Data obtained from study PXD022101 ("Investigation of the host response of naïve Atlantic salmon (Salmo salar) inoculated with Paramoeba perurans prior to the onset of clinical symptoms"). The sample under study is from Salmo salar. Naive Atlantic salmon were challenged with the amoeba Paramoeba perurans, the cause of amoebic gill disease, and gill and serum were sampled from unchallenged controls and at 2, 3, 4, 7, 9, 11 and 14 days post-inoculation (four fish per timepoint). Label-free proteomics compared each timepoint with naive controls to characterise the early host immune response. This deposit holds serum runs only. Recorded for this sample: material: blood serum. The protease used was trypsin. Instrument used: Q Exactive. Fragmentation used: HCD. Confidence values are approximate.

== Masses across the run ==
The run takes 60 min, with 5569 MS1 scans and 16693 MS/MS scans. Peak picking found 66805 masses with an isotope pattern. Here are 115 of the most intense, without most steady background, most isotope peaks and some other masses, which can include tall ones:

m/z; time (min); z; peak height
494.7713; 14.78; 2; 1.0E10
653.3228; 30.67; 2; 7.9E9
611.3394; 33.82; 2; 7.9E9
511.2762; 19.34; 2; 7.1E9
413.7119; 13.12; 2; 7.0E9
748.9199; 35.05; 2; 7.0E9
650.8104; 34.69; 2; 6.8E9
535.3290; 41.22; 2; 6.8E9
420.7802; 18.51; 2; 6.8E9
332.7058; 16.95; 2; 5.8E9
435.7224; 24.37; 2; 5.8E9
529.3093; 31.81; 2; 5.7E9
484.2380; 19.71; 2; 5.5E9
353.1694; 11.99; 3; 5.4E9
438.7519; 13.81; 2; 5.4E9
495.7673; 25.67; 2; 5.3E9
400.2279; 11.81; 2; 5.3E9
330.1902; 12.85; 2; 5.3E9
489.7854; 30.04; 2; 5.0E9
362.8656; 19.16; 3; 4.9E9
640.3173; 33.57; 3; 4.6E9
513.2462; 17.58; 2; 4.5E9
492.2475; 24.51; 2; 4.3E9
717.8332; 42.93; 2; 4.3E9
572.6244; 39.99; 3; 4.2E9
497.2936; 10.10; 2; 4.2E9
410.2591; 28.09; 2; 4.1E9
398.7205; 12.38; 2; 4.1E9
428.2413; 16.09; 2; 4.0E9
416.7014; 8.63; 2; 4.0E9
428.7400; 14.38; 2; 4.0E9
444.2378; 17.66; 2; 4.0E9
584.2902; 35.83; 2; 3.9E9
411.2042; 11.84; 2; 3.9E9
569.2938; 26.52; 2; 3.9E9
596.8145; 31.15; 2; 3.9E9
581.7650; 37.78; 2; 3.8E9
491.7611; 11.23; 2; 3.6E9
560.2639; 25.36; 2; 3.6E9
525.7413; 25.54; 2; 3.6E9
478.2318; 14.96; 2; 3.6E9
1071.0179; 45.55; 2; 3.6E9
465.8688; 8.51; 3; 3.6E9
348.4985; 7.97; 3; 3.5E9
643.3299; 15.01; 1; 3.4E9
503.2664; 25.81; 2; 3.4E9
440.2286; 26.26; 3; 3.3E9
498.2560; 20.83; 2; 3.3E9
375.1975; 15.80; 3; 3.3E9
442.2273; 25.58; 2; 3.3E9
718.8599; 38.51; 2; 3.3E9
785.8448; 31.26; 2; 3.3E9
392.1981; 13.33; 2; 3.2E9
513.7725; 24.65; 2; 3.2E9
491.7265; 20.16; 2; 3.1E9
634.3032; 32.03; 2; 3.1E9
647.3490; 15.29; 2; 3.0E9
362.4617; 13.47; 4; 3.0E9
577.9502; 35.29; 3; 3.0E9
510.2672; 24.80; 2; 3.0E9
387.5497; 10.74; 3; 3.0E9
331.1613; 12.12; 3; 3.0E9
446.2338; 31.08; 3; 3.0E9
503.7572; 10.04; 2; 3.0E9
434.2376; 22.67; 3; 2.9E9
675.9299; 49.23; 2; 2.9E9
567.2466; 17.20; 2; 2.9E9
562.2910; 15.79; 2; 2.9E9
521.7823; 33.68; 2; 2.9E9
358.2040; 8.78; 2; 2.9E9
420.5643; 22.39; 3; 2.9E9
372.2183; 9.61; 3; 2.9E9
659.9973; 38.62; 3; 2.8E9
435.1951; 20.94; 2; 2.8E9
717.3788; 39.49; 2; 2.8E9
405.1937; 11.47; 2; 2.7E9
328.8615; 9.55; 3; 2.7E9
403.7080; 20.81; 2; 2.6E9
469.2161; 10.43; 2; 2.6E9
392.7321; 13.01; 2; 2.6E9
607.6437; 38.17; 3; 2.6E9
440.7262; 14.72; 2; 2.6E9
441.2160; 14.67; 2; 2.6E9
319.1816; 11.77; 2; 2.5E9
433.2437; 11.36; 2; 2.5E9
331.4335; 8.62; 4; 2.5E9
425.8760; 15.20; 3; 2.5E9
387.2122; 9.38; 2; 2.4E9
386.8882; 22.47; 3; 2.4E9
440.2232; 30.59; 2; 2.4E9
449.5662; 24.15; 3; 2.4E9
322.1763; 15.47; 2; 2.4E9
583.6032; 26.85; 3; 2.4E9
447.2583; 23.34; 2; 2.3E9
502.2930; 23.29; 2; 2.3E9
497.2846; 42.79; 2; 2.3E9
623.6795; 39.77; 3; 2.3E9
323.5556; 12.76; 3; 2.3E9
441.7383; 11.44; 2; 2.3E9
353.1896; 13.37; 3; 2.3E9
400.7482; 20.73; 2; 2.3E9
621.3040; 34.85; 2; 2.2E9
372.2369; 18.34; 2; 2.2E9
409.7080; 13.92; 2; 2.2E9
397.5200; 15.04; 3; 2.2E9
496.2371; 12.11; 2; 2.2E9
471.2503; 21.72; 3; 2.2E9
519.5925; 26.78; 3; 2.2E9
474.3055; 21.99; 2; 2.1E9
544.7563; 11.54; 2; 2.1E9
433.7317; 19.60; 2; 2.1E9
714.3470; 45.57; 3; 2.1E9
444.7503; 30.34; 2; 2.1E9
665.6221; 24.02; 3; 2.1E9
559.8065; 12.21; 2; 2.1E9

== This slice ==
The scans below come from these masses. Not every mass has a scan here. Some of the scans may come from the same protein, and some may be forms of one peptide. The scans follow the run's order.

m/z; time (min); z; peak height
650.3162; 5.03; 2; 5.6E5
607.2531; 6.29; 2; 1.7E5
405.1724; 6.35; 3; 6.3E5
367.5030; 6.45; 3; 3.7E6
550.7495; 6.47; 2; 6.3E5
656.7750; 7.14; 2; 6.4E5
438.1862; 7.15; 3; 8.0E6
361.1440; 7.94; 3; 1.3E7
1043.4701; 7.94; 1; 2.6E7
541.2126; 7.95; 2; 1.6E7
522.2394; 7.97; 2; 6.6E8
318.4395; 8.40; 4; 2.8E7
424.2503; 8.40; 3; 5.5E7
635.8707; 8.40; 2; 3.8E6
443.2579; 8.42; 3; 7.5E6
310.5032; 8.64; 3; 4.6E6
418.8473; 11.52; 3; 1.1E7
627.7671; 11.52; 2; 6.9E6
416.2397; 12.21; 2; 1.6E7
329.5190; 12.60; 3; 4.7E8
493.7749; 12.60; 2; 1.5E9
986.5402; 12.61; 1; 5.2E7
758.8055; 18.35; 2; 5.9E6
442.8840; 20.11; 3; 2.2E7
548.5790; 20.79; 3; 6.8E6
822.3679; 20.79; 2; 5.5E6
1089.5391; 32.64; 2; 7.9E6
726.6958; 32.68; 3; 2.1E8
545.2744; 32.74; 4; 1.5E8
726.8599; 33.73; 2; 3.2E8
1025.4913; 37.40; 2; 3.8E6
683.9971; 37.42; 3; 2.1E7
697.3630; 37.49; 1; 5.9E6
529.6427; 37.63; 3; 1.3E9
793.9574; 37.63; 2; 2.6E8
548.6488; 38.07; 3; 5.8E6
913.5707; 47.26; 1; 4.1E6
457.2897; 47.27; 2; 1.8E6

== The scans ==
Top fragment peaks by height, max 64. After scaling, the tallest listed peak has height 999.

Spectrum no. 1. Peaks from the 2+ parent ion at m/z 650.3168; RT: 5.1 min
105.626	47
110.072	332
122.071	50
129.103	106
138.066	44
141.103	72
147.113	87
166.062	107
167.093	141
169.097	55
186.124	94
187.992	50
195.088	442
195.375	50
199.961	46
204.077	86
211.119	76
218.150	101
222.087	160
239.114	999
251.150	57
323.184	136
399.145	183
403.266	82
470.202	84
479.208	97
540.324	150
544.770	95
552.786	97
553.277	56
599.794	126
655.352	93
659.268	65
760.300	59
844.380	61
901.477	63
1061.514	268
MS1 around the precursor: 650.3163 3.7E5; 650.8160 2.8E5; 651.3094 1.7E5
Identified fragments: 147.113 -> y1 +K, 218.150 -> y2 +A, 403.266 -> y3 +K(cam), 540.324 -> y4 +H, 655.352 -> y5 +D, 1061.514 -> y8 +C(cam)FV, 599.794 -> y9^2+ +H, 239.114 -> b2 +TH, 399.145 -> b3 +C(cam), 760.300 -> b6 +FVD, 129.103 -> y1-18, 211.119 -> a2, 323.184 -> HK(cam) internal, 110.072 -> imm(H)
Hits:
* THC(cam)FVDHK(cam)AK (moderate)
Source protein: Albumin 2 (alb2, Q03156) (or a close relative), if the peptide is right

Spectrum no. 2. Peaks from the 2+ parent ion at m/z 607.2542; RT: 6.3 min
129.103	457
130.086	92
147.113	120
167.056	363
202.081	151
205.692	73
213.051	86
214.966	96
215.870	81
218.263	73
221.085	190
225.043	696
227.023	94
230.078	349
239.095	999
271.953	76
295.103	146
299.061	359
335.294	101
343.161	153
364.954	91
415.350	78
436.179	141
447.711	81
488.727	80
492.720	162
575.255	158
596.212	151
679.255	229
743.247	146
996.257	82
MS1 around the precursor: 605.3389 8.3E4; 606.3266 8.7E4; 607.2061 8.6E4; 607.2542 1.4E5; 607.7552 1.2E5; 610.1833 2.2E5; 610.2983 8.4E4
Identified fragments: 147.113 -> y1 +K, 596.212 -> y4 +C(cam)C(cam)E, 743.247 -> y5 +M(ox), 492.720 -> y7^2+ +LK, 230.078 -> b2 +ND, 343.161 -> b3 +L, 129.103 -> y1-18, 130.086 -> y1-17, 679.255 -> y5-64, 213.051 -> b2-17, 202.081 -> a2, 575.255 -> precursor-64^2+
Hits:
* NDLKM(ox)C(cam)C(cam)EK (very high)
Source protein: Albumin 2 (alb2, Q03156) (or a close relative)

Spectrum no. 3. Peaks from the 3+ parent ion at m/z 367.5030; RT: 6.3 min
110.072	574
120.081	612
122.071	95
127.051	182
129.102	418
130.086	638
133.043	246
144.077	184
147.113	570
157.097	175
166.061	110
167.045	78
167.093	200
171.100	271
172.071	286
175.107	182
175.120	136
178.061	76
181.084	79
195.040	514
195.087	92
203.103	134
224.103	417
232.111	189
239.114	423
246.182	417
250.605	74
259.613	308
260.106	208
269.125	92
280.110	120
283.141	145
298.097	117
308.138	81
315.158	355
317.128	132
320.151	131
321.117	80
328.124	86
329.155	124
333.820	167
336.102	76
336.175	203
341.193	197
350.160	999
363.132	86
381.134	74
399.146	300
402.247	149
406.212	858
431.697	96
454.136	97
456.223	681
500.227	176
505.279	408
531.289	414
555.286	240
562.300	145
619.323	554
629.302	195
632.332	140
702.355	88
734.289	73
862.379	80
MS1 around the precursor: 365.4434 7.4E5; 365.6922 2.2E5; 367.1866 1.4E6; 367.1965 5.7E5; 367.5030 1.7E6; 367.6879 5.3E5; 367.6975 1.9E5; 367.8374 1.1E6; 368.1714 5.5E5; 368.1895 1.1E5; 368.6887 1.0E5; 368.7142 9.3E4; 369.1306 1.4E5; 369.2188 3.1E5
Identified fragments: 147.113 -> y1 +K, 341.193 -> y2 +H(cam), 171.100 -> y2^2+, 456.223 -> y3 +D, 555.286 -> y4 +V, 702.355 -> y5 +F, 862.379 -> y6 +C(cam), 431.697 -> y6^2+, 500.227 -> y7^2+ +H, 333.820 -> y7^3+, 239.114 -> b2 +TH, 399.146 -> b3 +C(cam), 129.102 -> y1-18, 130.086 -> y1-17, 381.134 -> b3-18, 110.072 -> imm(H), 120.081 -> imm(F), 133.043 -> imm(C(cam))
Hits:
* THC(cam)FVDH(cam)K (high)
Source protein: Albumin 2 (alb2, Q03156) (or a close relative)

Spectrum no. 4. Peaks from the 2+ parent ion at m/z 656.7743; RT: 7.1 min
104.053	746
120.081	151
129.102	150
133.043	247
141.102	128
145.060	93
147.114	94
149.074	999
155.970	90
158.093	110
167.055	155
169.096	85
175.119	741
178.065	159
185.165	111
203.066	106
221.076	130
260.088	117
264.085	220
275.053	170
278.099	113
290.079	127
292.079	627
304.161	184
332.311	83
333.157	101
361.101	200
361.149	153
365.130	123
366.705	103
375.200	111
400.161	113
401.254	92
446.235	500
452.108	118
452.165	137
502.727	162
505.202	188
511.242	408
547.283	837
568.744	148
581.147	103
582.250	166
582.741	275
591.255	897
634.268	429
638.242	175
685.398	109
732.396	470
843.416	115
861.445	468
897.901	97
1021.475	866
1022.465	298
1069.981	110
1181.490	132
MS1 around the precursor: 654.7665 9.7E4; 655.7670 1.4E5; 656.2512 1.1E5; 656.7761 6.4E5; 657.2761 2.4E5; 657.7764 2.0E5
Identified fragments: 175.119 -> y1 +R, 304.161 -> y2 +E, 375.200 -> y3 +A, 446.235 -> y4 +A, 547.283 -> y5 +T, 732.396 -> y6 +K(cam), 366.705 -> y6^2+, 861.445 -> y7 +E, 1021.475 -> y8 +C(cam), 511.242 -> y8^2+, 1181.490 -> y9 +C(cam), 591.255 -> y9^2+, 292.079 -> b2 +MC(cam), 452.108 -> b3 +C(cam), 581.147 -> b4 +E, 505.202 -> b8^2+, 158.093 -> y1-17, 502.727 -> y8-17^2+, 582.250 -> y9-18^2+, 582.741 -> y9-17^2+, 264.085 -> a2, 290.079 -> C(cam)E internal, 104.053 -> imm(M), 133.043 -> imm(C(cam))
Hits:
* MC(cam)C(cam)EK(cam)TAAER (high)
Source protein: Albumin 2 (alb2, Q03156) (or a close relative)

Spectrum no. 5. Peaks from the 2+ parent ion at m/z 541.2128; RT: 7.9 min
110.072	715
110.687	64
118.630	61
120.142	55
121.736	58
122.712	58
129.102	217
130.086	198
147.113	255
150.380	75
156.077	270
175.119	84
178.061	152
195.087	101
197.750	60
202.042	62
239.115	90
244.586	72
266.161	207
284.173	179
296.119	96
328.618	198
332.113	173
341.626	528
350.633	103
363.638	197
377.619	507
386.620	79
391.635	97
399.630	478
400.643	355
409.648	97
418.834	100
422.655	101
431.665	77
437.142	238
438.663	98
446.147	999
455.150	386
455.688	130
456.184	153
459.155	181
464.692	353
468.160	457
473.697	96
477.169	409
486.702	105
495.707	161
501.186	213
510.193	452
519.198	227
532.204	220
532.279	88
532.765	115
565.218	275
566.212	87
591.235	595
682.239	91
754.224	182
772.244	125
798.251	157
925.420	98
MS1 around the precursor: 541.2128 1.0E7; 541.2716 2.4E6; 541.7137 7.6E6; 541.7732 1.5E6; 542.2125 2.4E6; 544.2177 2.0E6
Relative to scan 3, this peptide measures about 19.08 Da lighter. The peaks in common include scan 3's b2 and y1. Shifted by that mass: that scan's y3 to 437.142.
Identified fragments: 147.113 -> y1 +K, 284.173 -> y2 +H, 437.142 -> y3 +D(ca), 239.115 -> b2 +TH, 798.251 -> b6, 399.630 -> b6^2+, 468.160 -> b7^2+ +H, 129.102 -> y1-18, 130.086 -> y1-17, 266.161 -> y2-18, 459.155 -> b7-18^2+, 532.204 -> precursor-18^2+, 110.072 -> imm(H)
Hits:
* THC(cam)FVDHK plus a calcium ion in place of two protons (+37.947 Da), site not determined (high)
Source protein: Albumin 2 (alb2, Q03156) (or a close relative)

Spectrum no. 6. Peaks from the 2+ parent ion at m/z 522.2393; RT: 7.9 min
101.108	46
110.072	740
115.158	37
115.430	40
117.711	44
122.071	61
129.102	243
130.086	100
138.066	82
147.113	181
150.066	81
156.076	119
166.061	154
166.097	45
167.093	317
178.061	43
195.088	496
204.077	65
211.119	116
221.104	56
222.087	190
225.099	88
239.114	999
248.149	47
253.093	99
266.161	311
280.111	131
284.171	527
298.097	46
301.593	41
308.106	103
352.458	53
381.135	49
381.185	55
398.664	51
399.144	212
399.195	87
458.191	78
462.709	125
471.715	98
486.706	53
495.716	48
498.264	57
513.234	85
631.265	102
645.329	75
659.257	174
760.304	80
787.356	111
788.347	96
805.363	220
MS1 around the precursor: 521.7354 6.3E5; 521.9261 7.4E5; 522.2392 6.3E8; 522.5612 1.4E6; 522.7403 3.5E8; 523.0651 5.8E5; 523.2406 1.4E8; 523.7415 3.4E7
Relative to scan 3, this peptide measures about 57.02 Da lighter. The peaks in common include scan 3's b2, b3 and y1. Moved by the same mass: that scan's y2 to 284.171, y3 to 399.195, y4 to 498.264, y5 to 645.329, y6 to 805.363.
Identified fragments: 147.113 -> y1 +K, 284.171 -> y2 +H, 399.195 -> y3 +D, 498.264 -> y4 +V, 645.329 -> y5 +F, 805.363 -> y6 +C(cam), 471.715 -> y7^2+ +H, 239.114 -> b2 +TH, 399.144 -> b3 +C(cam), 760.304 -> b6 +FVD, 129.102 -> y1-18, 130.086 -> y1-17, 266.161 -> y2-18, 381.185 -> y3-18, 787.356 -> y6-18, 788.347 -> y6-17, 462.709 -> y7-18^2+, 221.104 -> b2-18, 381.135 -> b3-18, 211.119 -> a2, 513.234 -> precursor-18^2+, 225.099 -> DH-28 internal, 253.093 -> DH internal, 280.111 -> C(cam)F-28 internal, 298.097 -> HC(cam) internal, 308.106 -> C(cam)F internal, 101.108 -> imm(K), 110.072 -> imm(H)
Hits:
* THC(cam)FVDHK (very high)
Source protein: Albumin 2 (alb2, Q03156) (or a close relative)

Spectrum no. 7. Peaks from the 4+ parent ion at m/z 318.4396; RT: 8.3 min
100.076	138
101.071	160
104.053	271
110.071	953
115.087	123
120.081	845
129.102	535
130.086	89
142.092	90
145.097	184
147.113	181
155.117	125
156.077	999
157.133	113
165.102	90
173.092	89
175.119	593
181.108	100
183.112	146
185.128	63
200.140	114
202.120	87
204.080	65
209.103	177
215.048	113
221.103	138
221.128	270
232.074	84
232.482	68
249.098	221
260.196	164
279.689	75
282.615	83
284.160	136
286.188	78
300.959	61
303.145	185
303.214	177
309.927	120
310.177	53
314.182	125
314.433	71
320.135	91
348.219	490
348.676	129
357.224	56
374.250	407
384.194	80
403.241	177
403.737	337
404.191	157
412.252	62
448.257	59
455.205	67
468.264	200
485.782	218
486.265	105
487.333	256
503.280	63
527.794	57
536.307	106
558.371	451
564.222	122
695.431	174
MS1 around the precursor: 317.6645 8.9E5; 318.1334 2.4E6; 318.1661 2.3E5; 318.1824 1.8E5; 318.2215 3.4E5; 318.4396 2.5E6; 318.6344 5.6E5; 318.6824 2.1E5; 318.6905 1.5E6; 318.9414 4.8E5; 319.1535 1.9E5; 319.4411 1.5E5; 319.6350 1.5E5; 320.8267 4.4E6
Identified fragments: 175.119 -> y1 +R, 303.214 -> y2 +K, 374.250 -> y3 +A, 487.333 -> y4 +I, 558.371 -> y5 +A, 279.689 -> y5^2+, 695.431 -> y6 +H, 348.219 -> y6^2+, 232.482 -> y6^3+, 412.252 -> y7^2+ +Q, 485.782 -> y8^2+ +F, 536.307 -> y9^2+ +T, 200.140 -> b2 +KA, 448.257 -> b4 +TF, 286.188 -> y2-17, 357.224 -> y3-17, 403.737 -> y7-17^2+, 527.794 -> y9-17^2+, 183.112 -> b2-17, 284.160 -> b3-17, 142.092 -> b3-18^2+, 348.676 -> b6-17^2+, 384.194 -> b7-17^2+, 314.182 -> precursor-17^4+, 145.097 -> AT-28 internal, 157.133 -> AI-28 internal, 173.092 -> AT internal, 181.108 -> HA-28 internal, 185.128 -> AI internal, 209.103 -> HA internal, 101.071 -> imm(Q), 110.071 -> imm(H), 120.081 -> imm(F), 314.433 -> precursor-17^4+ isotope
Hits:
* KATFQHAIAKR (very high)
Source protein: Albumin 2 (alb2, Q03156)

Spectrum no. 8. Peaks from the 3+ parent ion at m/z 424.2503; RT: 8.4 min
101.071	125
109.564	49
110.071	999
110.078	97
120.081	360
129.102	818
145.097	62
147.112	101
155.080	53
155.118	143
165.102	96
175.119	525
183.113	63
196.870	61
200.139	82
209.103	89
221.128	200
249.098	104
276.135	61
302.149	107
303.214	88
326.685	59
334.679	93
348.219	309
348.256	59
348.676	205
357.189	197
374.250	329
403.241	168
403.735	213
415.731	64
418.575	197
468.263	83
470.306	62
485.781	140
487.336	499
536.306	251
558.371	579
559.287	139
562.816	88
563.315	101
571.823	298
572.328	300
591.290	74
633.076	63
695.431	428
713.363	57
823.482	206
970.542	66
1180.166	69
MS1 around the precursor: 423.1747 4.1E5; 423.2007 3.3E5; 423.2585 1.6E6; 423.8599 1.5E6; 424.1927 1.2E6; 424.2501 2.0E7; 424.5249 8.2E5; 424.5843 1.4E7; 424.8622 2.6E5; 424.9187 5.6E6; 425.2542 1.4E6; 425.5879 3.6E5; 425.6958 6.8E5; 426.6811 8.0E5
The same neutral mass as scan 7, in a different charge state and at about the same time. Recurring here: scan 7's y2, y3, y4, y5, y6, y6^2+, y8^2+ and y9^2+.
Identified fragments: 175.119 -> y1 +R, 303.214 -> y2 +K, 374.250 -> y3 +A, 487.336 -> y4 +I, 558.371 -> y5 +A, 695.431 -> y6 +H, 348.219 -> y6^2+, 823.482 -> y7 +Q, 485.781 -> y8^2+ +F, 536.306 -> y9^2+ +T, 571.823 -> y10^2+ +A, 200.139 -> b2 +KA, 713.363 -> b6, 357.189 -> b6^2+, 470.306 -> y4-17, 403.735 -> y7-17^2+, 562.816 -> y10-18^2+, 563.315 -> y10-17^2+, 183.113 -> b2-17, 559.287 -> b5-17, 348.676 -> b6-17^2+, 418.575 -> precursor-17^3+, 209.103 -> HA internal, 276.135 -> FQ internal, 101.071 -> imm(Q), 110.071 -> imm(H), 120.081 -> imm(F), 572.328 -> y10^2+ isotope
Hits:
* KATFQHAIAKR (very high)
Source protein: Albumin 2 (alb2, Q03156)

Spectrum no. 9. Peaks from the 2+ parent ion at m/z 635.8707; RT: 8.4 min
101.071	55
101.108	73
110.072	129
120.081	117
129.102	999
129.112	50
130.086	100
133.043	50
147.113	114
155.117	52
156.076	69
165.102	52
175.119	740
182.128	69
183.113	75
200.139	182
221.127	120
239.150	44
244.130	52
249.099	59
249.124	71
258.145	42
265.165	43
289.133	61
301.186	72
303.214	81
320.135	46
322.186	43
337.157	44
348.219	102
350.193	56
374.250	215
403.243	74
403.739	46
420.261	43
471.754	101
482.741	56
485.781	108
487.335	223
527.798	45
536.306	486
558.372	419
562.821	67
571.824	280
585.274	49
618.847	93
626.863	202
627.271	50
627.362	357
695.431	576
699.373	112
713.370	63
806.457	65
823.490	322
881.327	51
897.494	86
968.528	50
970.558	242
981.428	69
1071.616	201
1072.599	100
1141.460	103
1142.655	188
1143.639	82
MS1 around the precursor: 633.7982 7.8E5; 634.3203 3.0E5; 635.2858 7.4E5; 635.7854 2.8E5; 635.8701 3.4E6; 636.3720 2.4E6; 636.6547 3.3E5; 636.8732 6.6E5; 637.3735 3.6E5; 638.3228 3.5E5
The same neutral mass as scan 8, at another charge and at about the same time. The peaks in common include scan 8's y4, y5, y6, y6^2+, y7, y8^2+, y9^2+ and y10^2+.
Identified fragments: 175.119 -> y1 +R, 303.214 -> y2 +K, 374.250 -> y3 +A, 487.335 -> y4 +I, 558.372 -> y5 +A, 695.431 -> y6 +H, 348.219 -> y6^2+, 823.490 -> y7 +Q, 970.558 -> y8 +F, 485.781 -> y8^2+, 1071.616 -> y9 +T, 536.306 -> y9^2+, 571.824 -> y10^2+ +A, 200.139 -> b2 +KA, 301.186 -> b3 +T, 713.370 -> b6 +FQH, 897.494 -> b8 +AI, 968.528 -> b9 +A, 806.457 -> y7-17, 403.739 -> y7-17^2+, 527.798 -> y9-17^2+, 562.821 -> y10-18^2+, 182.128 -> b2-18, 183.113 -> b2-17, 101.108 -> a1, 626.863 -> precursor-18^2+, 627.362 -> precursor-17^2+, 221.127 -> TF-28 internal, 249.124 -> TF internal, 322.186 -> HAI internal, 101.071 -> imm(Q), 110.072 -> imm(H), 120.081 -> imm(F), 129.112 -> imm(R)
Hits:
* KATFQHAIAKR (very high)
Source protein: Albumin 2 (alb2, Q03156)

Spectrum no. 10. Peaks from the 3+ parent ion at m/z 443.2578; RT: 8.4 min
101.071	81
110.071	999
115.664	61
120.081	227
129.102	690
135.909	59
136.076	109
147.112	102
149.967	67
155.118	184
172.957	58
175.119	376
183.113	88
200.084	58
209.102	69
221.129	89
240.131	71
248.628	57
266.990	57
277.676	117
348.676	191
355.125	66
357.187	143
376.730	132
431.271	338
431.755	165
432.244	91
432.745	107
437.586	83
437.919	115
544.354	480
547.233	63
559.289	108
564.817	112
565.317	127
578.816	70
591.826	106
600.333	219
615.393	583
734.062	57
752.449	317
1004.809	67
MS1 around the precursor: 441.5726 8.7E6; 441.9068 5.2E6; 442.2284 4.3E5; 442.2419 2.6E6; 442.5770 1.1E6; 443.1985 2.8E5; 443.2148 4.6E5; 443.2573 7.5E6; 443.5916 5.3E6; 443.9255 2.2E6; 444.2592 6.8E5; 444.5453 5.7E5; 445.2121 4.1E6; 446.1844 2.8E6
Compared with scan 7, this peptide measures about 57.02 Da heavier. Shared peaks include scan 7's y1. Moved by the same mass, divided by the ion's charge: that scan's y3 to 431.271, y4 to 544.354, y5 to 615.393, y6 to 752.449, y6^2+ to 376.730.
Identified fragments: 175.119 -> y1 +R, 431.271 -> y3 +AK(cam), 544.354 -> y4 +I, 615.393 -> y5 +A, 752.449 -> y6 +H, 376.730 -> y6^2+, 564.817 -> y9^2+ +TFQ, 600.333 -> y10^2+ +A, 357.187 -> b6^2+, 432.244 -> y7-17^2+, 591.826 -> y10-17^2+, 183.113 -> b2-17, 559.289 -> b5-17, 348.676 -> b6-17^2+, 437.586 -> precursor-17^3+, 209.102 -> HA internal, 101.071 -> imm(Q), 110.071 -> imm(H), 120.081 -> imm(F), 437.919 -> precursor-17^3+ isotope, 565.317 -> y9^2+ isotope
Hits:
* KATFQHAIAK(cam)R (moderate)
Source protein: Albumin 2 (alb2, Q03156), if the peptide is right

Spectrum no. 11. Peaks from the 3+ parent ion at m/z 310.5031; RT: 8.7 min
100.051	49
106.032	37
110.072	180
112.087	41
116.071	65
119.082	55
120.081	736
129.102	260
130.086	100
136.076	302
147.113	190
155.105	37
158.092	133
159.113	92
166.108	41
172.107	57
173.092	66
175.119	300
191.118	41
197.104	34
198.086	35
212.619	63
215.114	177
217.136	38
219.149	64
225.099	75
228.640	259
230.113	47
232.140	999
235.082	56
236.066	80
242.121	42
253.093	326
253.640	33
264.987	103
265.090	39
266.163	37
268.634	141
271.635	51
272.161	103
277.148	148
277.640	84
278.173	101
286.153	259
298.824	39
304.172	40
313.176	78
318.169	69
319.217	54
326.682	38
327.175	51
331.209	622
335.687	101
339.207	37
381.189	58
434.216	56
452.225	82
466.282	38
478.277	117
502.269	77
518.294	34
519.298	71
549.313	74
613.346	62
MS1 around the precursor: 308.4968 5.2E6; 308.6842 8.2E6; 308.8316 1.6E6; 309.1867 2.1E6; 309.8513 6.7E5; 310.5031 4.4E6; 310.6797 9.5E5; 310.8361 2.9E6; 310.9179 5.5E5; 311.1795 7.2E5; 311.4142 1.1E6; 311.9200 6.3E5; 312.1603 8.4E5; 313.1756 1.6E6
Identified fragments: 175.119 -> y1 +R, 232.140 -> y2 +G, 331.209 -> y3 +V, 166.108 -> y3^2+, 478.277 -> y4 +F, 549.313 -> y5 +A, 339.207 -> y6^2+ +K, 272.161 -> y7^3+ +H, 253.093 -> b2 +DH, 381.189 -> b3 +K, 452.225 -> b4 +A, 158.092 -> y1-17, 215.114 -> y2-17, 235.082 -> b2-18, 434.216 -> b4-18, 225.099 -> a2, 266.163 -> HK internal, 110.072 -> imm(H), 112.087 -> imm(R-17), 120.081 -> imm(F)
Hits:
* DHKAFVGR (very high)
Source protein: Albumin 2 (alb2, Q03156) (or a close relative)

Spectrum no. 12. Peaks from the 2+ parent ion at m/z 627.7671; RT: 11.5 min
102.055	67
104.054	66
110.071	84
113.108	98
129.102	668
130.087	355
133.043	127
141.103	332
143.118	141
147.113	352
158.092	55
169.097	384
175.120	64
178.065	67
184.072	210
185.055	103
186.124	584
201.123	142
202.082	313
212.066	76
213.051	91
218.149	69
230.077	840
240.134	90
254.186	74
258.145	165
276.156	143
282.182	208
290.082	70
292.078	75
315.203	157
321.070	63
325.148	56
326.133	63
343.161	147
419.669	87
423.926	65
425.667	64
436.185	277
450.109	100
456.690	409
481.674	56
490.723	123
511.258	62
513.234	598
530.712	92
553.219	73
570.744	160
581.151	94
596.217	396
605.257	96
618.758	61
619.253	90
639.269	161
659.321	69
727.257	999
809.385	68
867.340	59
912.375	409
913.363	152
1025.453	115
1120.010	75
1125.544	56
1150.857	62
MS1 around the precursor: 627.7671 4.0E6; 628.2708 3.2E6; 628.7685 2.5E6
Compared with scan 2, the neutral mass is about 41.03 Da heavier. The peaks in common include that scan's b2, b3, y1 and y4. Moved by the same mass, divided by the ion's charge: scan 2's y7^2+ to 513.234.
Identified fragments: 147.113 -> y1 +K, 276.156 -> y2 +E, 436.185 -> y3 +C(cam), 596.217 -> y4 +C(cam), 727.257 -> y5 +M, 912.375 -> y6 +K(cam), 456.690 -> y6^2+, 1025.453 -> y7 +L, 513.234 -> y7^2+, 570.744 -> y8^2+ +D, 230.077 -> b2 +ND, 343.161 -> b3 +L, 659.321 -> b5 +K(cam)M, 129.102 -> y1-18, 130.087 -> y1-17, 258.145 -> y2-18, 212.066 -> b2-18, 213.051 -> b2-17, 325.148 -> b3-18, 326.133 -> b3-17, 202.082 -> a2, 618.758 -> precursor-18^2+, 619.253 -> precursor-17^2+, 290.082 -> C(cam)E internal, 292.078 -> MC(cam) internal, 321.070 -> C(cam)C(cam) internal, 450.109 -> C(cam)C(cam)E internal, 581.151 -> MC(cam)C(cam)E internal, 102.055 -> imm(E), 104.054 -> imm(M), 133.043 -> imm(C(cam))
Hits:
* NDLK(cam)MC(cam)C(cam)EK (moderate)
Source protein: Albumin 2 (alb2, Q03156) (or a close relative), if the peptide is right

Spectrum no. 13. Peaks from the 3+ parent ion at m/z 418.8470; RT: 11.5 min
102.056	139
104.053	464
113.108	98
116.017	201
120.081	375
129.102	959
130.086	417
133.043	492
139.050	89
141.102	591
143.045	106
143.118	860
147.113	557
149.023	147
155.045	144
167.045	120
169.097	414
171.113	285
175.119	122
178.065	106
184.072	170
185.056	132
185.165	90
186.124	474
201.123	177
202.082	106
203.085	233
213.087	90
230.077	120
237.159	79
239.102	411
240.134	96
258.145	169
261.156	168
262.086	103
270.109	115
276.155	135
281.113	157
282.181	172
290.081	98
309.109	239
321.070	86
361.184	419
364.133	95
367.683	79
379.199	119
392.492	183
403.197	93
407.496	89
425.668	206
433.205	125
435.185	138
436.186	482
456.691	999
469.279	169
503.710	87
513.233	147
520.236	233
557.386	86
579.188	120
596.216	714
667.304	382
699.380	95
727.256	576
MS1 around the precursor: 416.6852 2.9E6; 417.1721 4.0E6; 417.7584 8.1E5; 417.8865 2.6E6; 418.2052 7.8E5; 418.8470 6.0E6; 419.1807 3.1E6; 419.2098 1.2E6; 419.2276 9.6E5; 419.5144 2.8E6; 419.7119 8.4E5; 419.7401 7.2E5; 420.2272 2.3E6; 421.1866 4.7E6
Compared with scan 2, this peptide measures about 41.03 Da heavier. The peaks in common include scan 2's b2, y1 and y4. Moved by the same mass, divided by the ion's charge: that scan's y7^2+ to 513.233.
Identified fragments: 147.113 -> y1 +K, 276.155 -> y2 +E, 436.186 -> y3 +C(cam), 596.216 -> y4 +C(cam), 727.256 -> y5 +M, 364.133 -> y5^2+, 456.691 -> y6^2+ +K(cam), 513.233 -> y7^2+ +L, 230.077 -> b2 +ND, 129.102 -> y1-18, 130.086 -> y1-17, 258.145 -> y2-18, 579.188 -> y4-17, 202.082 -> a2, 102.056 -> imm(E), 104.053 -> imm(M), 133.043 -> imm(C(cam))
Hits:
* NDLK(cam)MC(cam)C(cam)EK (high)
Source protein: Albumin 2 (alb2, Q03156) (or a close relative)

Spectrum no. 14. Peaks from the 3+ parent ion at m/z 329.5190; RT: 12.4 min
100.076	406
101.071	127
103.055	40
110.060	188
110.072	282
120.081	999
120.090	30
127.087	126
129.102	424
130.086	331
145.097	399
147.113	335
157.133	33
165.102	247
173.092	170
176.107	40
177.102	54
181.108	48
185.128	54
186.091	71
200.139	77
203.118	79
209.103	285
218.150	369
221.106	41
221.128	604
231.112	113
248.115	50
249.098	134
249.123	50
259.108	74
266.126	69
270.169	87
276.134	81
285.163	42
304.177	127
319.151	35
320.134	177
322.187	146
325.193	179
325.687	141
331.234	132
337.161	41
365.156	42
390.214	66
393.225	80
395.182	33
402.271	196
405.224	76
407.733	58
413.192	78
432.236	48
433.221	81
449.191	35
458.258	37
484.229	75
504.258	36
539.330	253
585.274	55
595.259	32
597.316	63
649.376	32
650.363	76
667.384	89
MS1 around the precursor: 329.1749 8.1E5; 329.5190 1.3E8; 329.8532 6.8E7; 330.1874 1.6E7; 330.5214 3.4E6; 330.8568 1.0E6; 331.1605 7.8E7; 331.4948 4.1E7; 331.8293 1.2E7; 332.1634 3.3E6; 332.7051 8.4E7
Identified fragments: 147.113 -> y1 +K, 218.150 -> y2 +A, 331.234 -> y3 +I, 402.271 -> y4 +A, 539.330 -> y5 +H, 270.169 -> y5^2+, 667.384 -> y6 +Q, 407.733 -> y7^2+ +F, 458.258 -> y8^2+ +T, 173.092 -> b2 +AT, 585.274 -> b5 +FQH, 129.102 -> y1-18, 130.086 -> y1-17, 200.139 -> y2-18, 650.363 -> y6-17, 325.687 -> y6-17^2+, 145.097 -> a2, 157.133 -> AI-28 internal, 181.108 -> HA-28 internal, 185.128 -> AI internal, 209.103 -> HA internal, 221.128 -> TF-28 internal, 231.112 -> TF-18 internal, 249.123 -> TF internal, 266.126 -> QH internal, 276.134 -> FQ internal, 322.187 -> HAI internal, 337.161 -> QHA internal, 393.225 -> HAIA internal, 413.192 -> FQH internal, 484.229 -> FQHA internal, 101.071 -> imm(Q), 110.072 -> imm(H), 120.081 -> imm(F)
Hits:
* ATFQHAIAK (very high)
Source protein: Albumin 2 (alb2, Q03156)

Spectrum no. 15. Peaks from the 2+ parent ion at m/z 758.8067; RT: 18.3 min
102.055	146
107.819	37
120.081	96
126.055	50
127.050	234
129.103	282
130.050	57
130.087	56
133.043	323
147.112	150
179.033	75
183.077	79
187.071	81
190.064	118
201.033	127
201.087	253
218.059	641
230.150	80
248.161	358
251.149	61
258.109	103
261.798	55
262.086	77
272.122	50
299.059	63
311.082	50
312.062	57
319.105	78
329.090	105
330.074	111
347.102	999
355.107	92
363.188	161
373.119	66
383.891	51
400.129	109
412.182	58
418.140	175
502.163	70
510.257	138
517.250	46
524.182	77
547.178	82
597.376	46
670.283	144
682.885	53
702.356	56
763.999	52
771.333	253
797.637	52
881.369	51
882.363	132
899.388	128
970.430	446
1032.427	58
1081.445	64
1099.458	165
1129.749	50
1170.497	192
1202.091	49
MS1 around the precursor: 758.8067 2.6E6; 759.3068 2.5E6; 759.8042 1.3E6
Identified fragments: 147.112 -> y1 +K, 248.161 -> y2 +T, 363.188 -> y3 +D, 510.257 -> y4 +F, 670.283 -> y5 +C(cam), 771.333 -> y6 +T, 899.388 -> y7 +Q, 970.430 -> y8 +A, 1099.458 -> y9 +E, 1170.497 -> y10 +A, 218.059 -> b2 +C(cam)G, 347.102 -> b3 +E, 418.140 -> b4 +A, 547.178 -> b5 +E, 129.103 -> y1-18, 130.087 -> y1-17, 230.150 -> y2-18, 881.369 -> y7-18, 882.363 -> y7-17, 1081.445 -> y9-18, 329.090 -> b3-18, 400.129 -> b4-18, 133.043 -> a1, 190.064 -> a2, 319.105 -> a3, 183.077 -> EA-18 internal, 187.071 -> GE internal, 201.087 -> EA internal, 258.109 -> GEA internal, 262.086 -> TC(cam) internal, 272.122 -> AEA internal, 524.182 -> TC(cam)FD internal, 102.055 -> imm(E), 120.081 -> imm(F)
Hits:
* C(cam)GEAEAQTC(cam)FDTK (very high)
Source protein: Albumin 2 (alb2, Q03156) (or a close relative)

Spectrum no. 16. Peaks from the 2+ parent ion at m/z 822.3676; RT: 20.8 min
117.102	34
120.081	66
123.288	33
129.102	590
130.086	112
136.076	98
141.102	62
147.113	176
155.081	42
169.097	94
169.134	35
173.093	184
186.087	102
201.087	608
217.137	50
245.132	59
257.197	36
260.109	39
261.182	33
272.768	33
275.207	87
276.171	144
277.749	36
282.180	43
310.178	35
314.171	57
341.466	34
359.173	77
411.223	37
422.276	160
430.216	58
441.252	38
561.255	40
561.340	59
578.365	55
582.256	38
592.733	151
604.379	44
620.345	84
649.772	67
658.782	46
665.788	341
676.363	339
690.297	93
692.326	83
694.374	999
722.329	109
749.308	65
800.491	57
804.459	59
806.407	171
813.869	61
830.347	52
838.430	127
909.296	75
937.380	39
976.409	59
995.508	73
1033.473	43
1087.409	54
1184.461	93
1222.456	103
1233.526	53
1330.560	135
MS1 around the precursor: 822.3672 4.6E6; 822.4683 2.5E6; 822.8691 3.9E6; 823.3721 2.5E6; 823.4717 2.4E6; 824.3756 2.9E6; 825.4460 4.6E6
Identified fragments: 147.113 -> y1 +K, 275.207 -> y2 +K, 422.276 -> y3 +F, 976.409 -> y7, 1233.526 -> y10 +AAD, 1330.560 -> y11 +P, 665.788 -> y11^2+, 722.329 -> y12^2+ +L, 201.087 -> b2 +AE, 314.171 -> b3 +L, 411.223 -> b4 +P, 1222.456 -> b11, 749.308 -> b13^2+ +FK, 129.102 -> y1-18, 130.086 -> y1-17, 257.197 -> y2-18, 830.347 -> y6-18, 173.093 -> a2, 282.180 -> LPA internal, 120.081 -> imm(F)
Hits:
* AELPAADQC(cam)EDFKK, carrying a sodium ion in place of a proton (+21.982 Da) at an undetermined site (high)
Source protein: Albumin 2 (alb2, Q03156) (or a close relative)

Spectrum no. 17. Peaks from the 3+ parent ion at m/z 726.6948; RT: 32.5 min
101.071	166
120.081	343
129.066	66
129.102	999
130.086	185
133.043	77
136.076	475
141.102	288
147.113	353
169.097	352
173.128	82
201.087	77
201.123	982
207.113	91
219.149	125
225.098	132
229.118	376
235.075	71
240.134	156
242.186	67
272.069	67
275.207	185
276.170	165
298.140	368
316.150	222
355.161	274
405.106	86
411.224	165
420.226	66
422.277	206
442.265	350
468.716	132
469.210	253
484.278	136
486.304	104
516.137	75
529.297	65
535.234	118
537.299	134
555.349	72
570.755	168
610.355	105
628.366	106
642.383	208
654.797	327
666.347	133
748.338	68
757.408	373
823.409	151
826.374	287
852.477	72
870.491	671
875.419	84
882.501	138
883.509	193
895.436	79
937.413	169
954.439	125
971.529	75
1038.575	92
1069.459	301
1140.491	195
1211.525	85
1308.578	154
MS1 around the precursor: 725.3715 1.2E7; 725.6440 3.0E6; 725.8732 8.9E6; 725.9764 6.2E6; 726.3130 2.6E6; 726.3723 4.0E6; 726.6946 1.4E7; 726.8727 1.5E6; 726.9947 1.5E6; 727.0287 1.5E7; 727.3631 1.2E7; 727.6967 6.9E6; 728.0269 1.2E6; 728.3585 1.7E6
Compared with scan 16, this peptide measures about 534.34 Da heavier. Shared peaks include scan 16's y1, y2 and y3.
Identified fragments: 147.113 -> y1 +K, 275.207 -> y2 +K, 422.277 -> y3 +F, 537.299 -> y4 +D, 666.347 -> y5 +E, 826.374 -> y6 +C(cam), 954.439 -> y7 +Q, 1069.459 -> y8 +D, 535.234 -> y8^2+, 1140.491 -> y9 +A, 570.755 -> y9^2+, 1211.525 -> y10 +A, 1308.578 -> y11 +P, 654.797 -> y11^2+, 875.419 -> y15^2+, 229.118 -> b2 +DL, 316.150 -> b3 +S, 628.366 -> b6 +LKA, 757.408 -> b7 +E, 870.491 -> b8 +L, 484.278 -> b9^2+ +P, 1038.575 -> b10 +A, 129.102 -> y1-18, 130.086 -> y1-17, 937.413 -> y7-17, 468.716 -> y7-18^2+, 469.210 -> y7-17^2+, 298.140 -> b3-18, 411.224 -> b4-18, 610.355 -> b6-18, 852.477 -> b8-18, 201.123 -> a2, 141.102 -> PA-28 internal, 169.097 -> PA internal, 201.087 -> AE internal, 240.134 -> PAA internal, 242.186 -> LK internal, 276.170 -> FK internal, 355.161 -> PAAD internal, 405.106 -> C(cam)ED internal, 442.265 -> LKAE internal, 101.071 -> imm(Q), 120.081 -> imm(F), 133.043 -> imm(C(cam))
Hits:
* DLSLKAELPAADQC(cam)EDFKK (very high)
Source protein: Albumin 2 (alb2, Q03156) (or a close relative)

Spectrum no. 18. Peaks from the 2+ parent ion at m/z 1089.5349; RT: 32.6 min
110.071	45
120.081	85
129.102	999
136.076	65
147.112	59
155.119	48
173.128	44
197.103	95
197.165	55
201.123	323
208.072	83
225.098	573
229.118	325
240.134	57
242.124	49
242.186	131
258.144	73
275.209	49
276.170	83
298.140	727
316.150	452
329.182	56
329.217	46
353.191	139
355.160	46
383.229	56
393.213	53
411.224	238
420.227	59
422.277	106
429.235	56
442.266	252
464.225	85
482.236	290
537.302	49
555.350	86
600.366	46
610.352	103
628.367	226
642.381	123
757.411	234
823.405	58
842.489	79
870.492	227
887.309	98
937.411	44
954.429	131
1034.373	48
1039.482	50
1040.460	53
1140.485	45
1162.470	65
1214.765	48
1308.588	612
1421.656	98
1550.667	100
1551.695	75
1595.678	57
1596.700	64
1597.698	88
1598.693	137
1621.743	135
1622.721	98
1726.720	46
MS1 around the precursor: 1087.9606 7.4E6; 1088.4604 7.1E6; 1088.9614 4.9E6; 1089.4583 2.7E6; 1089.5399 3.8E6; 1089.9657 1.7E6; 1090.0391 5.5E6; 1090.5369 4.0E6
Same neutral mass as scan 17, in a different charge state and at about the same time. The peaks in common include scan 17's b8, y1, y2, y3, y4, y7, y9 and y11.
Identified fragments: 147.112 -> y1 +K, 275.209 -> y2 +K, 422.277 -> y3 +F, 537.302 -> y4 +D, 954.429 -> y7 +QC(cam)E, 1140.485 -> y9 +AD, 1308.588 -> y11 +PA, 1421.656 -> y12 +L, 1621.743 -> y14 +AE, 229.118 -> b2 +DL, 316.150 -> b3 +S, 429.235 -> b4 +L, 628.367 -> b6 +KA, 757.411 -> b7 +E, 870.492 -> b8 +L, 129.102 -> y1-18, 937.411 -> y7-17, 298.140 -> b3-18, 411.224 -> b4-18, 610.352 -> b6-18, 201.123 -> a2, 240.134 -> PAA internal, 242.186 -> LK internal, 276.170 -> FK internal, 329.182 -> KAE internal, 329.217 -> SLK internal, 355.160 -> PAAD internal, 442.266 -> LKAE internal, 120.081 -> imm(F)
Hits:
* DLSLKAELPAADQC(cam)EDFKK (high)
Source protein: Albumin 2 (alb2, Q03156) (or a close relative)

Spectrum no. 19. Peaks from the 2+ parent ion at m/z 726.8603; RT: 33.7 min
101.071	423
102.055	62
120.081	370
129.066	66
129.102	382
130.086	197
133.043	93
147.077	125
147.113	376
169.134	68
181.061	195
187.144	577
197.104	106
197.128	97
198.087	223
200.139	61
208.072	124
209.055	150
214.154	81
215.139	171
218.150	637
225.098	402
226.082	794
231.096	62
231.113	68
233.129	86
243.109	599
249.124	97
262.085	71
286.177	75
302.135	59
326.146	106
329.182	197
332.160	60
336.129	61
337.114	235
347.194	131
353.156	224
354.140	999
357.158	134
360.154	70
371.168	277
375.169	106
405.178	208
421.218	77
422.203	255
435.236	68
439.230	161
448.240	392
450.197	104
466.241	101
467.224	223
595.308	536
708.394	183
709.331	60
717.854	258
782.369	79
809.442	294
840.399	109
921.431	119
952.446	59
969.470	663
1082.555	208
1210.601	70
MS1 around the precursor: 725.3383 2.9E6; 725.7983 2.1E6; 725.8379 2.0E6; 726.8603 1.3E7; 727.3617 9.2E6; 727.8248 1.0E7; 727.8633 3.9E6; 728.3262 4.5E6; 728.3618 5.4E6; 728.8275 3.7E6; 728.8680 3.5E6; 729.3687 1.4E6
Identified fragments: 147.113 -> y1 +K, 218.150 -> y2 +A, 347.194 -> y3 +E, 448.240 -> y4 +T, 595.308 -> y5 +F, 708.394 -> y6 +I, 809.442 -> y7 +T, 969.470 -> y8 +C(cam), 1082.555 -> y9 +I, 243.109 -> b2 +QN, 371.168 -> b3 +Q, 129.102 -> y1-18, 130.086 -> y1-17, 200.139 -> y2-18, 329.182 -> y3-18, 952.446 -> y8-17, 225.098 -> b2-18, 226.082 -> b2-17, 353.156 -> b3-18, 354.140 -> b3-17, 466.241 -> b4-18, 467.224 -> b4-17, 840.399 -> b7-18, 101.071 -> a1, 717.854 -> precursor-18^2+, 187.144 -> TI-28 internal, 197.128 -> TI-18 internal, 215.139 -> TI internal, 231.096 -> TE internal, 231.113 -> FT-18 internal, 249.124 -> FT internal, 262.085 -> C(cam)T internal, 302.135 -> TEA internal, 357.158 -> IC(cam)T-18 internal, 375.169 -> IC(cam)T internal, 102.055 -> imm(E), 120.081 -> imm(F), 133.043 -> imm(C(cam))
Hits:
* QNQIC(cam)TIFTEAK (very high)
Source protein: Albumin 2 (alb2, Q03156) (or a close relative)

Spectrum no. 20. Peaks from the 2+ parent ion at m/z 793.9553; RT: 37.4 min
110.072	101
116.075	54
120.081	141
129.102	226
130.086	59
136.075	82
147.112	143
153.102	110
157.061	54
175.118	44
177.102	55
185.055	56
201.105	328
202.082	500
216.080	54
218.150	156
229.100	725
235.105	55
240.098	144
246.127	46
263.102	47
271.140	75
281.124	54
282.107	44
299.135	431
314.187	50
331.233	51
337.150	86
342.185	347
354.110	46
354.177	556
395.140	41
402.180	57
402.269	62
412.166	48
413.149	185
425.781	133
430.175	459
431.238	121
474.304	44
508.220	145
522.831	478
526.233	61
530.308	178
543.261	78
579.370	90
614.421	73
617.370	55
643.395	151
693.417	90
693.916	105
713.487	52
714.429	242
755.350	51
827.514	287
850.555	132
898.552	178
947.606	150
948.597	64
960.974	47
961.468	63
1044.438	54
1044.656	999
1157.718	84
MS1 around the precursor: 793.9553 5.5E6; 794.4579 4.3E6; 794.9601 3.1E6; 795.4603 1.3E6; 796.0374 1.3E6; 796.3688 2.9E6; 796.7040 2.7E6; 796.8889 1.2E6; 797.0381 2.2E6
Identified fragments: 147.112 -> y1 +K, 218.150 -> y2 +A, 331.233 -> y3 +I, 402.269 -> y4 +A, 614.421 -> y6 +VL, 713.487 -> y7 +V, 850.555 -> y8 +H, 425.781 -> y8^2+, 947.606 -> y9 +P, 474.304 -> y9^2+, 1044.656 -> y10 +P, 522.831 -> y10^2+, 579.370 -> y11^2+ +L, 693.417 -> y13^2+ +PM, 202.082 -> b2 +SN, 299.135 -> b3 +P, 430.175 -> b4 +M, 543.261 -> b5 +L, 129.102 -> y1-18, 130.086 -> y1-17, 185.055 -> b2-17, 281.124 -> b3-18, 282.107 -> b3-17, 412.166 -> b4-18, 413.149 -> b4-17, 526.233 -> b5-17, 271.140 -> a3, 402.180 -> a4, 201.105 -> PM-28 internal, 229.100 -> PM internal, 342.185 -> PML internal, 431.238 -> PPHV internal, 530.308 -> PPHVV internal, 643.395 -> PPHVVL internal, 110.072 -> imm(H), 693.916 -> y13^2+ isotope
Hits:
* SNPMLPPHVVLAIAK (very high)
Source protein: Albumin 2 (alb2, Q03156) (or a close relative)

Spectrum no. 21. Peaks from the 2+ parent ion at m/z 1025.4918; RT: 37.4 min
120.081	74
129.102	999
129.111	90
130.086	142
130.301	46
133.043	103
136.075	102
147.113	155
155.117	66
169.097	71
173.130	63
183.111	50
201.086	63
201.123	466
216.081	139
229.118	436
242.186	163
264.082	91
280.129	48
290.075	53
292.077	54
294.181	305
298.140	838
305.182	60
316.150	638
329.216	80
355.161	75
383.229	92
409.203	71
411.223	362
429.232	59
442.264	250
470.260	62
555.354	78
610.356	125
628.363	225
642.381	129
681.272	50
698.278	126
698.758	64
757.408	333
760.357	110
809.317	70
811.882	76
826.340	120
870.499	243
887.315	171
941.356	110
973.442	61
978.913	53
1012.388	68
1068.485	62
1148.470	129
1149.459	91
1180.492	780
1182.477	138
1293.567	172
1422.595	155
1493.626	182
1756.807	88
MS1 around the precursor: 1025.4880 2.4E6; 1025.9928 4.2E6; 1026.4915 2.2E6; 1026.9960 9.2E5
Compared with scan 18, the neutral mass is about 128.09 Da lighter. The peaks in common include that scan's b2, b3, b4, b6, b7, b8 and y1. Shifted by that mass: scan 18's y7 to 826.340 (y6 here), y9 to 1012.388 (y8 here), y11 to 1180.492 (y10 here), y12 to 1293.567 (y11 here).
Identified fragments: 147.113 -> y1 +K, 294.181 -> y2 +F, 409.203 -> y3 +D, 698.278 -> y5 +C(cam)E, 826.340 -> y6 +Q, 941.356 -> y7 +D, 1012.388 -> y8 +A, 1180.492 -> y10 +PA, 1293.567 -> y11 +L, 1422.595 -> y12 +E, 229.118 -> b2 +DL, 316.150 -> b3 +S, 429.232 -> b4 +L, 628.363 -> b6 +KA, 757.408 -> b7 +E, 870.499 -> b8 +L, 1756.807 -> b16, 129.102 -> y1-18, 130.086 -> y1-17, 809.317 -> y6-17, 298.140 -> b3-18, 411.223 -> b4-18, 610.356 -> b6-18, 201.123 -> a2, 169.097 -> PA internal, 201.086 -> AE internal, 242.186 -> LK internal, 329.216 -> SLK internal, 355.161 -> PAAD internal, 442.264 -> LKAE internal, 120.081 -> imm(F), 133.043 -> imm(C(cam))
Hits:
* DLSLKAELPAADQC(cam)EDFK (very high)
Source protein: Albumin 2 (alb2, Q03156) (or a close relative)

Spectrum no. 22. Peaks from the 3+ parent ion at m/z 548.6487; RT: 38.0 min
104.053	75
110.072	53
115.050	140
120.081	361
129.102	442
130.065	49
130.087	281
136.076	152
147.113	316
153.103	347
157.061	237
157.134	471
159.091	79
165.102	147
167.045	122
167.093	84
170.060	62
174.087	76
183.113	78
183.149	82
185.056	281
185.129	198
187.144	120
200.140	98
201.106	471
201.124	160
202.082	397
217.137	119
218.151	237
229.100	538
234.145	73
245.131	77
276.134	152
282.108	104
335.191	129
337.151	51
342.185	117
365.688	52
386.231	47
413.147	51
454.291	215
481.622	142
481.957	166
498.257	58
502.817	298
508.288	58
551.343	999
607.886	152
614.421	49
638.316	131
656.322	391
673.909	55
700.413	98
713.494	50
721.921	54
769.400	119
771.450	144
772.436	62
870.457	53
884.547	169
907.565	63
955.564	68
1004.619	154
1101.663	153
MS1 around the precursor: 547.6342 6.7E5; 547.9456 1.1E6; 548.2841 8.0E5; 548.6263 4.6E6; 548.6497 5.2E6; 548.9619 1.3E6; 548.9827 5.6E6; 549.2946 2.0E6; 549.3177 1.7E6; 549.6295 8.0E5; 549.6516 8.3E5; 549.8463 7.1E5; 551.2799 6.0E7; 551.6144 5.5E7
Compared with scan 20, this peptide measures about 57.03 Da heavier. Recurring here: scan 20's b2, y1, y2, y6 and y7. Moved by the same mass, divided by the ion's charge: that scan's y8 to 907.565, y8^2+ to 454.291, y9 to 1004.619, y9^2+ to 502.817, y10^2+ to 551.343.
Identified fragments: 147.113 -> y1 +K, 218.151 -> y2 +A, 614.421 -> y6, 713.494 -> y7 +V, 907.565 -> y8 +H(cam), 454.291 -> y8^2+, 1004.619 -> y9 +P, 502.817 -> y9^2+, 551.343 -> y10^2+ +P, 607.886 -> y11^2+ +L, 481.622 -> y13^3+ +PM, 202.082 -> b2 +SN, 129.102 -> y1-18, 130.087 -> y1-17, 200.140 -> y2-18, 201.124 -> y2-17, 185.056 -> b2-17, 282.108 -> b3-17, 413.147 -> b4-17, 174.087 -> a2, 342.185 -> PML internal, 700.413 -> PPH(cam)VVL internal, 104.053 -> imm(M), 110.072 -> imm(H), 481.957 -> y13^3+ isotope
Hits:
* SNPMLPPH(cam)VVLAIAK (high)
Source protein: Albumin 2 (alb2, Q03156) (or a close relative)

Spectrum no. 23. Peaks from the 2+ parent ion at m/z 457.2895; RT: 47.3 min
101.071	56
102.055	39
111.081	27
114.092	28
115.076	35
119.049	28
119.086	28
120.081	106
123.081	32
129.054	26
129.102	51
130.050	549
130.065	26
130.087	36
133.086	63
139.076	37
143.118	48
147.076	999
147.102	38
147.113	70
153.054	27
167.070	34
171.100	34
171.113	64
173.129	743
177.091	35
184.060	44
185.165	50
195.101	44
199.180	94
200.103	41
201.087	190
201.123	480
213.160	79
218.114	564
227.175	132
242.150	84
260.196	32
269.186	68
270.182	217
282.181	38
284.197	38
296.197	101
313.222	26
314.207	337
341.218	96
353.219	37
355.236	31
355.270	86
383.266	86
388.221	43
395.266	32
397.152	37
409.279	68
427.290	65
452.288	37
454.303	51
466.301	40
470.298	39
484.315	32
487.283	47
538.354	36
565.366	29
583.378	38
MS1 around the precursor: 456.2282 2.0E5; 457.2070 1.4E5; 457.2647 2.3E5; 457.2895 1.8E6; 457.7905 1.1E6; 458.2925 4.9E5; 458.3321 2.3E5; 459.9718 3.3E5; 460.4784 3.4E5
Identified fragments: 147.076 -> y1 +Q, 218.114 -> y2 +A, 388.221 -> y4 +GL, 487.283 -> y5 +V, 201.123 -> b2 +SL, 314.207 -> b3 +I, 427.290 -> b4 +L, 583.378 -> b6 +VG, 130.050 -> y1-17, 200.103 -> y2-18, 201.087 -> y2-17, 296.197 -> b3-18, 409.279 -> b4-18, 565.366 -> b6-18, 173.129 -> a2, 143.118 -> GL-28 internal, 171.113 -> GL internal, 185.165 -> LV-28 internal, 199.180 -> LI-28 internal, 213.160 -> LV internal, 227.175 -> LI internal, 242.150 -> GLA internal, 270.182 -> LVG internal, 341.218 -> VGLA internal, 383.266 -> ILVG internal, 101.071 -> imm(Q)
Hits:
* SLILVGLAQ (very high)
Source protein: Albumin 2 (alb2, Q03156) (or a close relative)

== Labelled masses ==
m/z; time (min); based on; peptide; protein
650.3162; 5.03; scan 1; THC(cam)FVDHK(cam)AK (uncertain); alb2 (or a close relative), if the peptide is right
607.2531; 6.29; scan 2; NDLKM(ox)C(cam)C(cam)EK; alb2 (or a close relative)
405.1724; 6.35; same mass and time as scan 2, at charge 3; NDLKM(ox)C(cam)C(cam)EK; alb2 (or a close relative)
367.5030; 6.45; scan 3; THC(cam)FVDH(cam)K; alb2 (or a close relative)
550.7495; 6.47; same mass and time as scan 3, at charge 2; THC(cam)FVDH(cam)K; alb2 (or a close relative)
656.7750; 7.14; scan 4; MC(cam)C(cam)EK(cam)TAAER; alb2 (or a close relative)
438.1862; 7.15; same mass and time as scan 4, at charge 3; MC(cam)C(cam)EK(cam)TAAER; alb2 (or a close relative)
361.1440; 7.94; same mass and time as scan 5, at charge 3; THC(cam)FVDHK, carrying a calcium ion in place of two protons (+37.947 Da) at an undetermined site; alb2 (or a close relative)
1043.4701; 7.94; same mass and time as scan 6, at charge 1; THC(cam)FVDHK; alb2 (or a close relative)
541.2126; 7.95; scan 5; THC(cam)FVDHK with a calcium ion in place of two protons (+37.947 Da) (unlocalised); alb2 (or a close relative)
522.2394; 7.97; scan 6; THC(cam)FVDHK; alb2 (or a close relative)
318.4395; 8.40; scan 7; KATFQHAIAKR; alb2
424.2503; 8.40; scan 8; KATFQHAIAKR; alb2
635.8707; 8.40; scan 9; KATFQHAIAKR; alb2
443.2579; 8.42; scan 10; KATFQHAIAK(cam)R (uncertain); alb2, if the peptide is right
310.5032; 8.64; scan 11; DHKAFVGR; alb2 (or a close relative)
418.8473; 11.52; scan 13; NDLK(cam)MC(cam)C(cam)EK; alb2 (or a close relative)
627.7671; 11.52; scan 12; NDLK(cam)MC(cam)C(cam)EK (uncertain); alb2 (or a close relative), if the peptide is right
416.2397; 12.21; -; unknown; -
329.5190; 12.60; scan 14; ATFQHAIAK; alb2
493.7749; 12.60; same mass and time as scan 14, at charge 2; ATFQHAIAK; alb2
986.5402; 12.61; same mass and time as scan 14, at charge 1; ATFQHAIAK; alb2
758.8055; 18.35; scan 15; C(cam)GEAEAQTC(cam)FDTK; alb2 (or a close relative)
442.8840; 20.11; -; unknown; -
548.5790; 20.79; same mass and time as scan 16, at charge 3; AELPAADQC(cam)EDFKK, carrying a sodium ion in place of a proton (+21.982 Da) at an undetermined site; alb2 (or a close relative)
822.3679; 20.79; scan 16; AELPAADQC(cam)EDFKK with a sodium ion in place of a proton (+21.982 Da) (unlocalised); alb2 (or a close relative)
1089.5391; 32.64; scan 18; DLSLKAELPAADQC(cam)EDFKK; alb2 (or a close relative)
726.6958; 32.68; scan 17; DLSLKAELPAADQC(cam)EDFKK; alb2 (or a close relative)
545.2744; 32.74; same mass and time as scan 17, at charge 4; DLSLKAELPAADQC(cam)EDFKK; alb2 (or a close relative)
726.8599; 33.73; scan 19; QNQIC(cam)TIFTEAK; alb2 (or a close relative)
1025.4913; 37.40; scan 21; DLSLKAELPAADQC(cam)EDFK; alb2 (or a close relative)
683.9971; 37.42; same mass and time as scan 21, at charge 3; DLSLKAELPAADQC(cam)EDFK; alb2 (or a close relative)
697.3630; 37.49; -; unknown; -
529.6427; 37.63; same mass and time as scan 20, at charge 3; SNPMLPPHVVLAIAK; alb2 (or a close relative)
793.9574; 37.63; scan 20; SNPMLPPHVVLAIAK; alb2 (or a close relative)
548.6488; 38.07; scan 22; SNPMLPPH(cam)VVLAIAK; alb2 (or a close relative)
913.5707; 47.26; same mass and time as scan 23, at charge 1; SLILVGLAQ; alb2 (or a close relative)
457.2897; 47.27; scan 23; SLILVGLAQ; alb2 (or a close relative)

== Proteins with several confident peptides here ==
- Scans 2, 3, 4, 5, 6, 7, 8, 9, 11, 13, 14, 15, 16, 17, 18, 19, 20, 21, 22 and 23: 13 peptides of Albumin 2 (alb2, Q03156). These scans cover residues 22-33, 39-47, 102-123, 129-155, 163-177 and 187-210 of its 608 residues. 11 of the peptides could also come from a close relative. Scans 1, 10 and 12 may belong here too.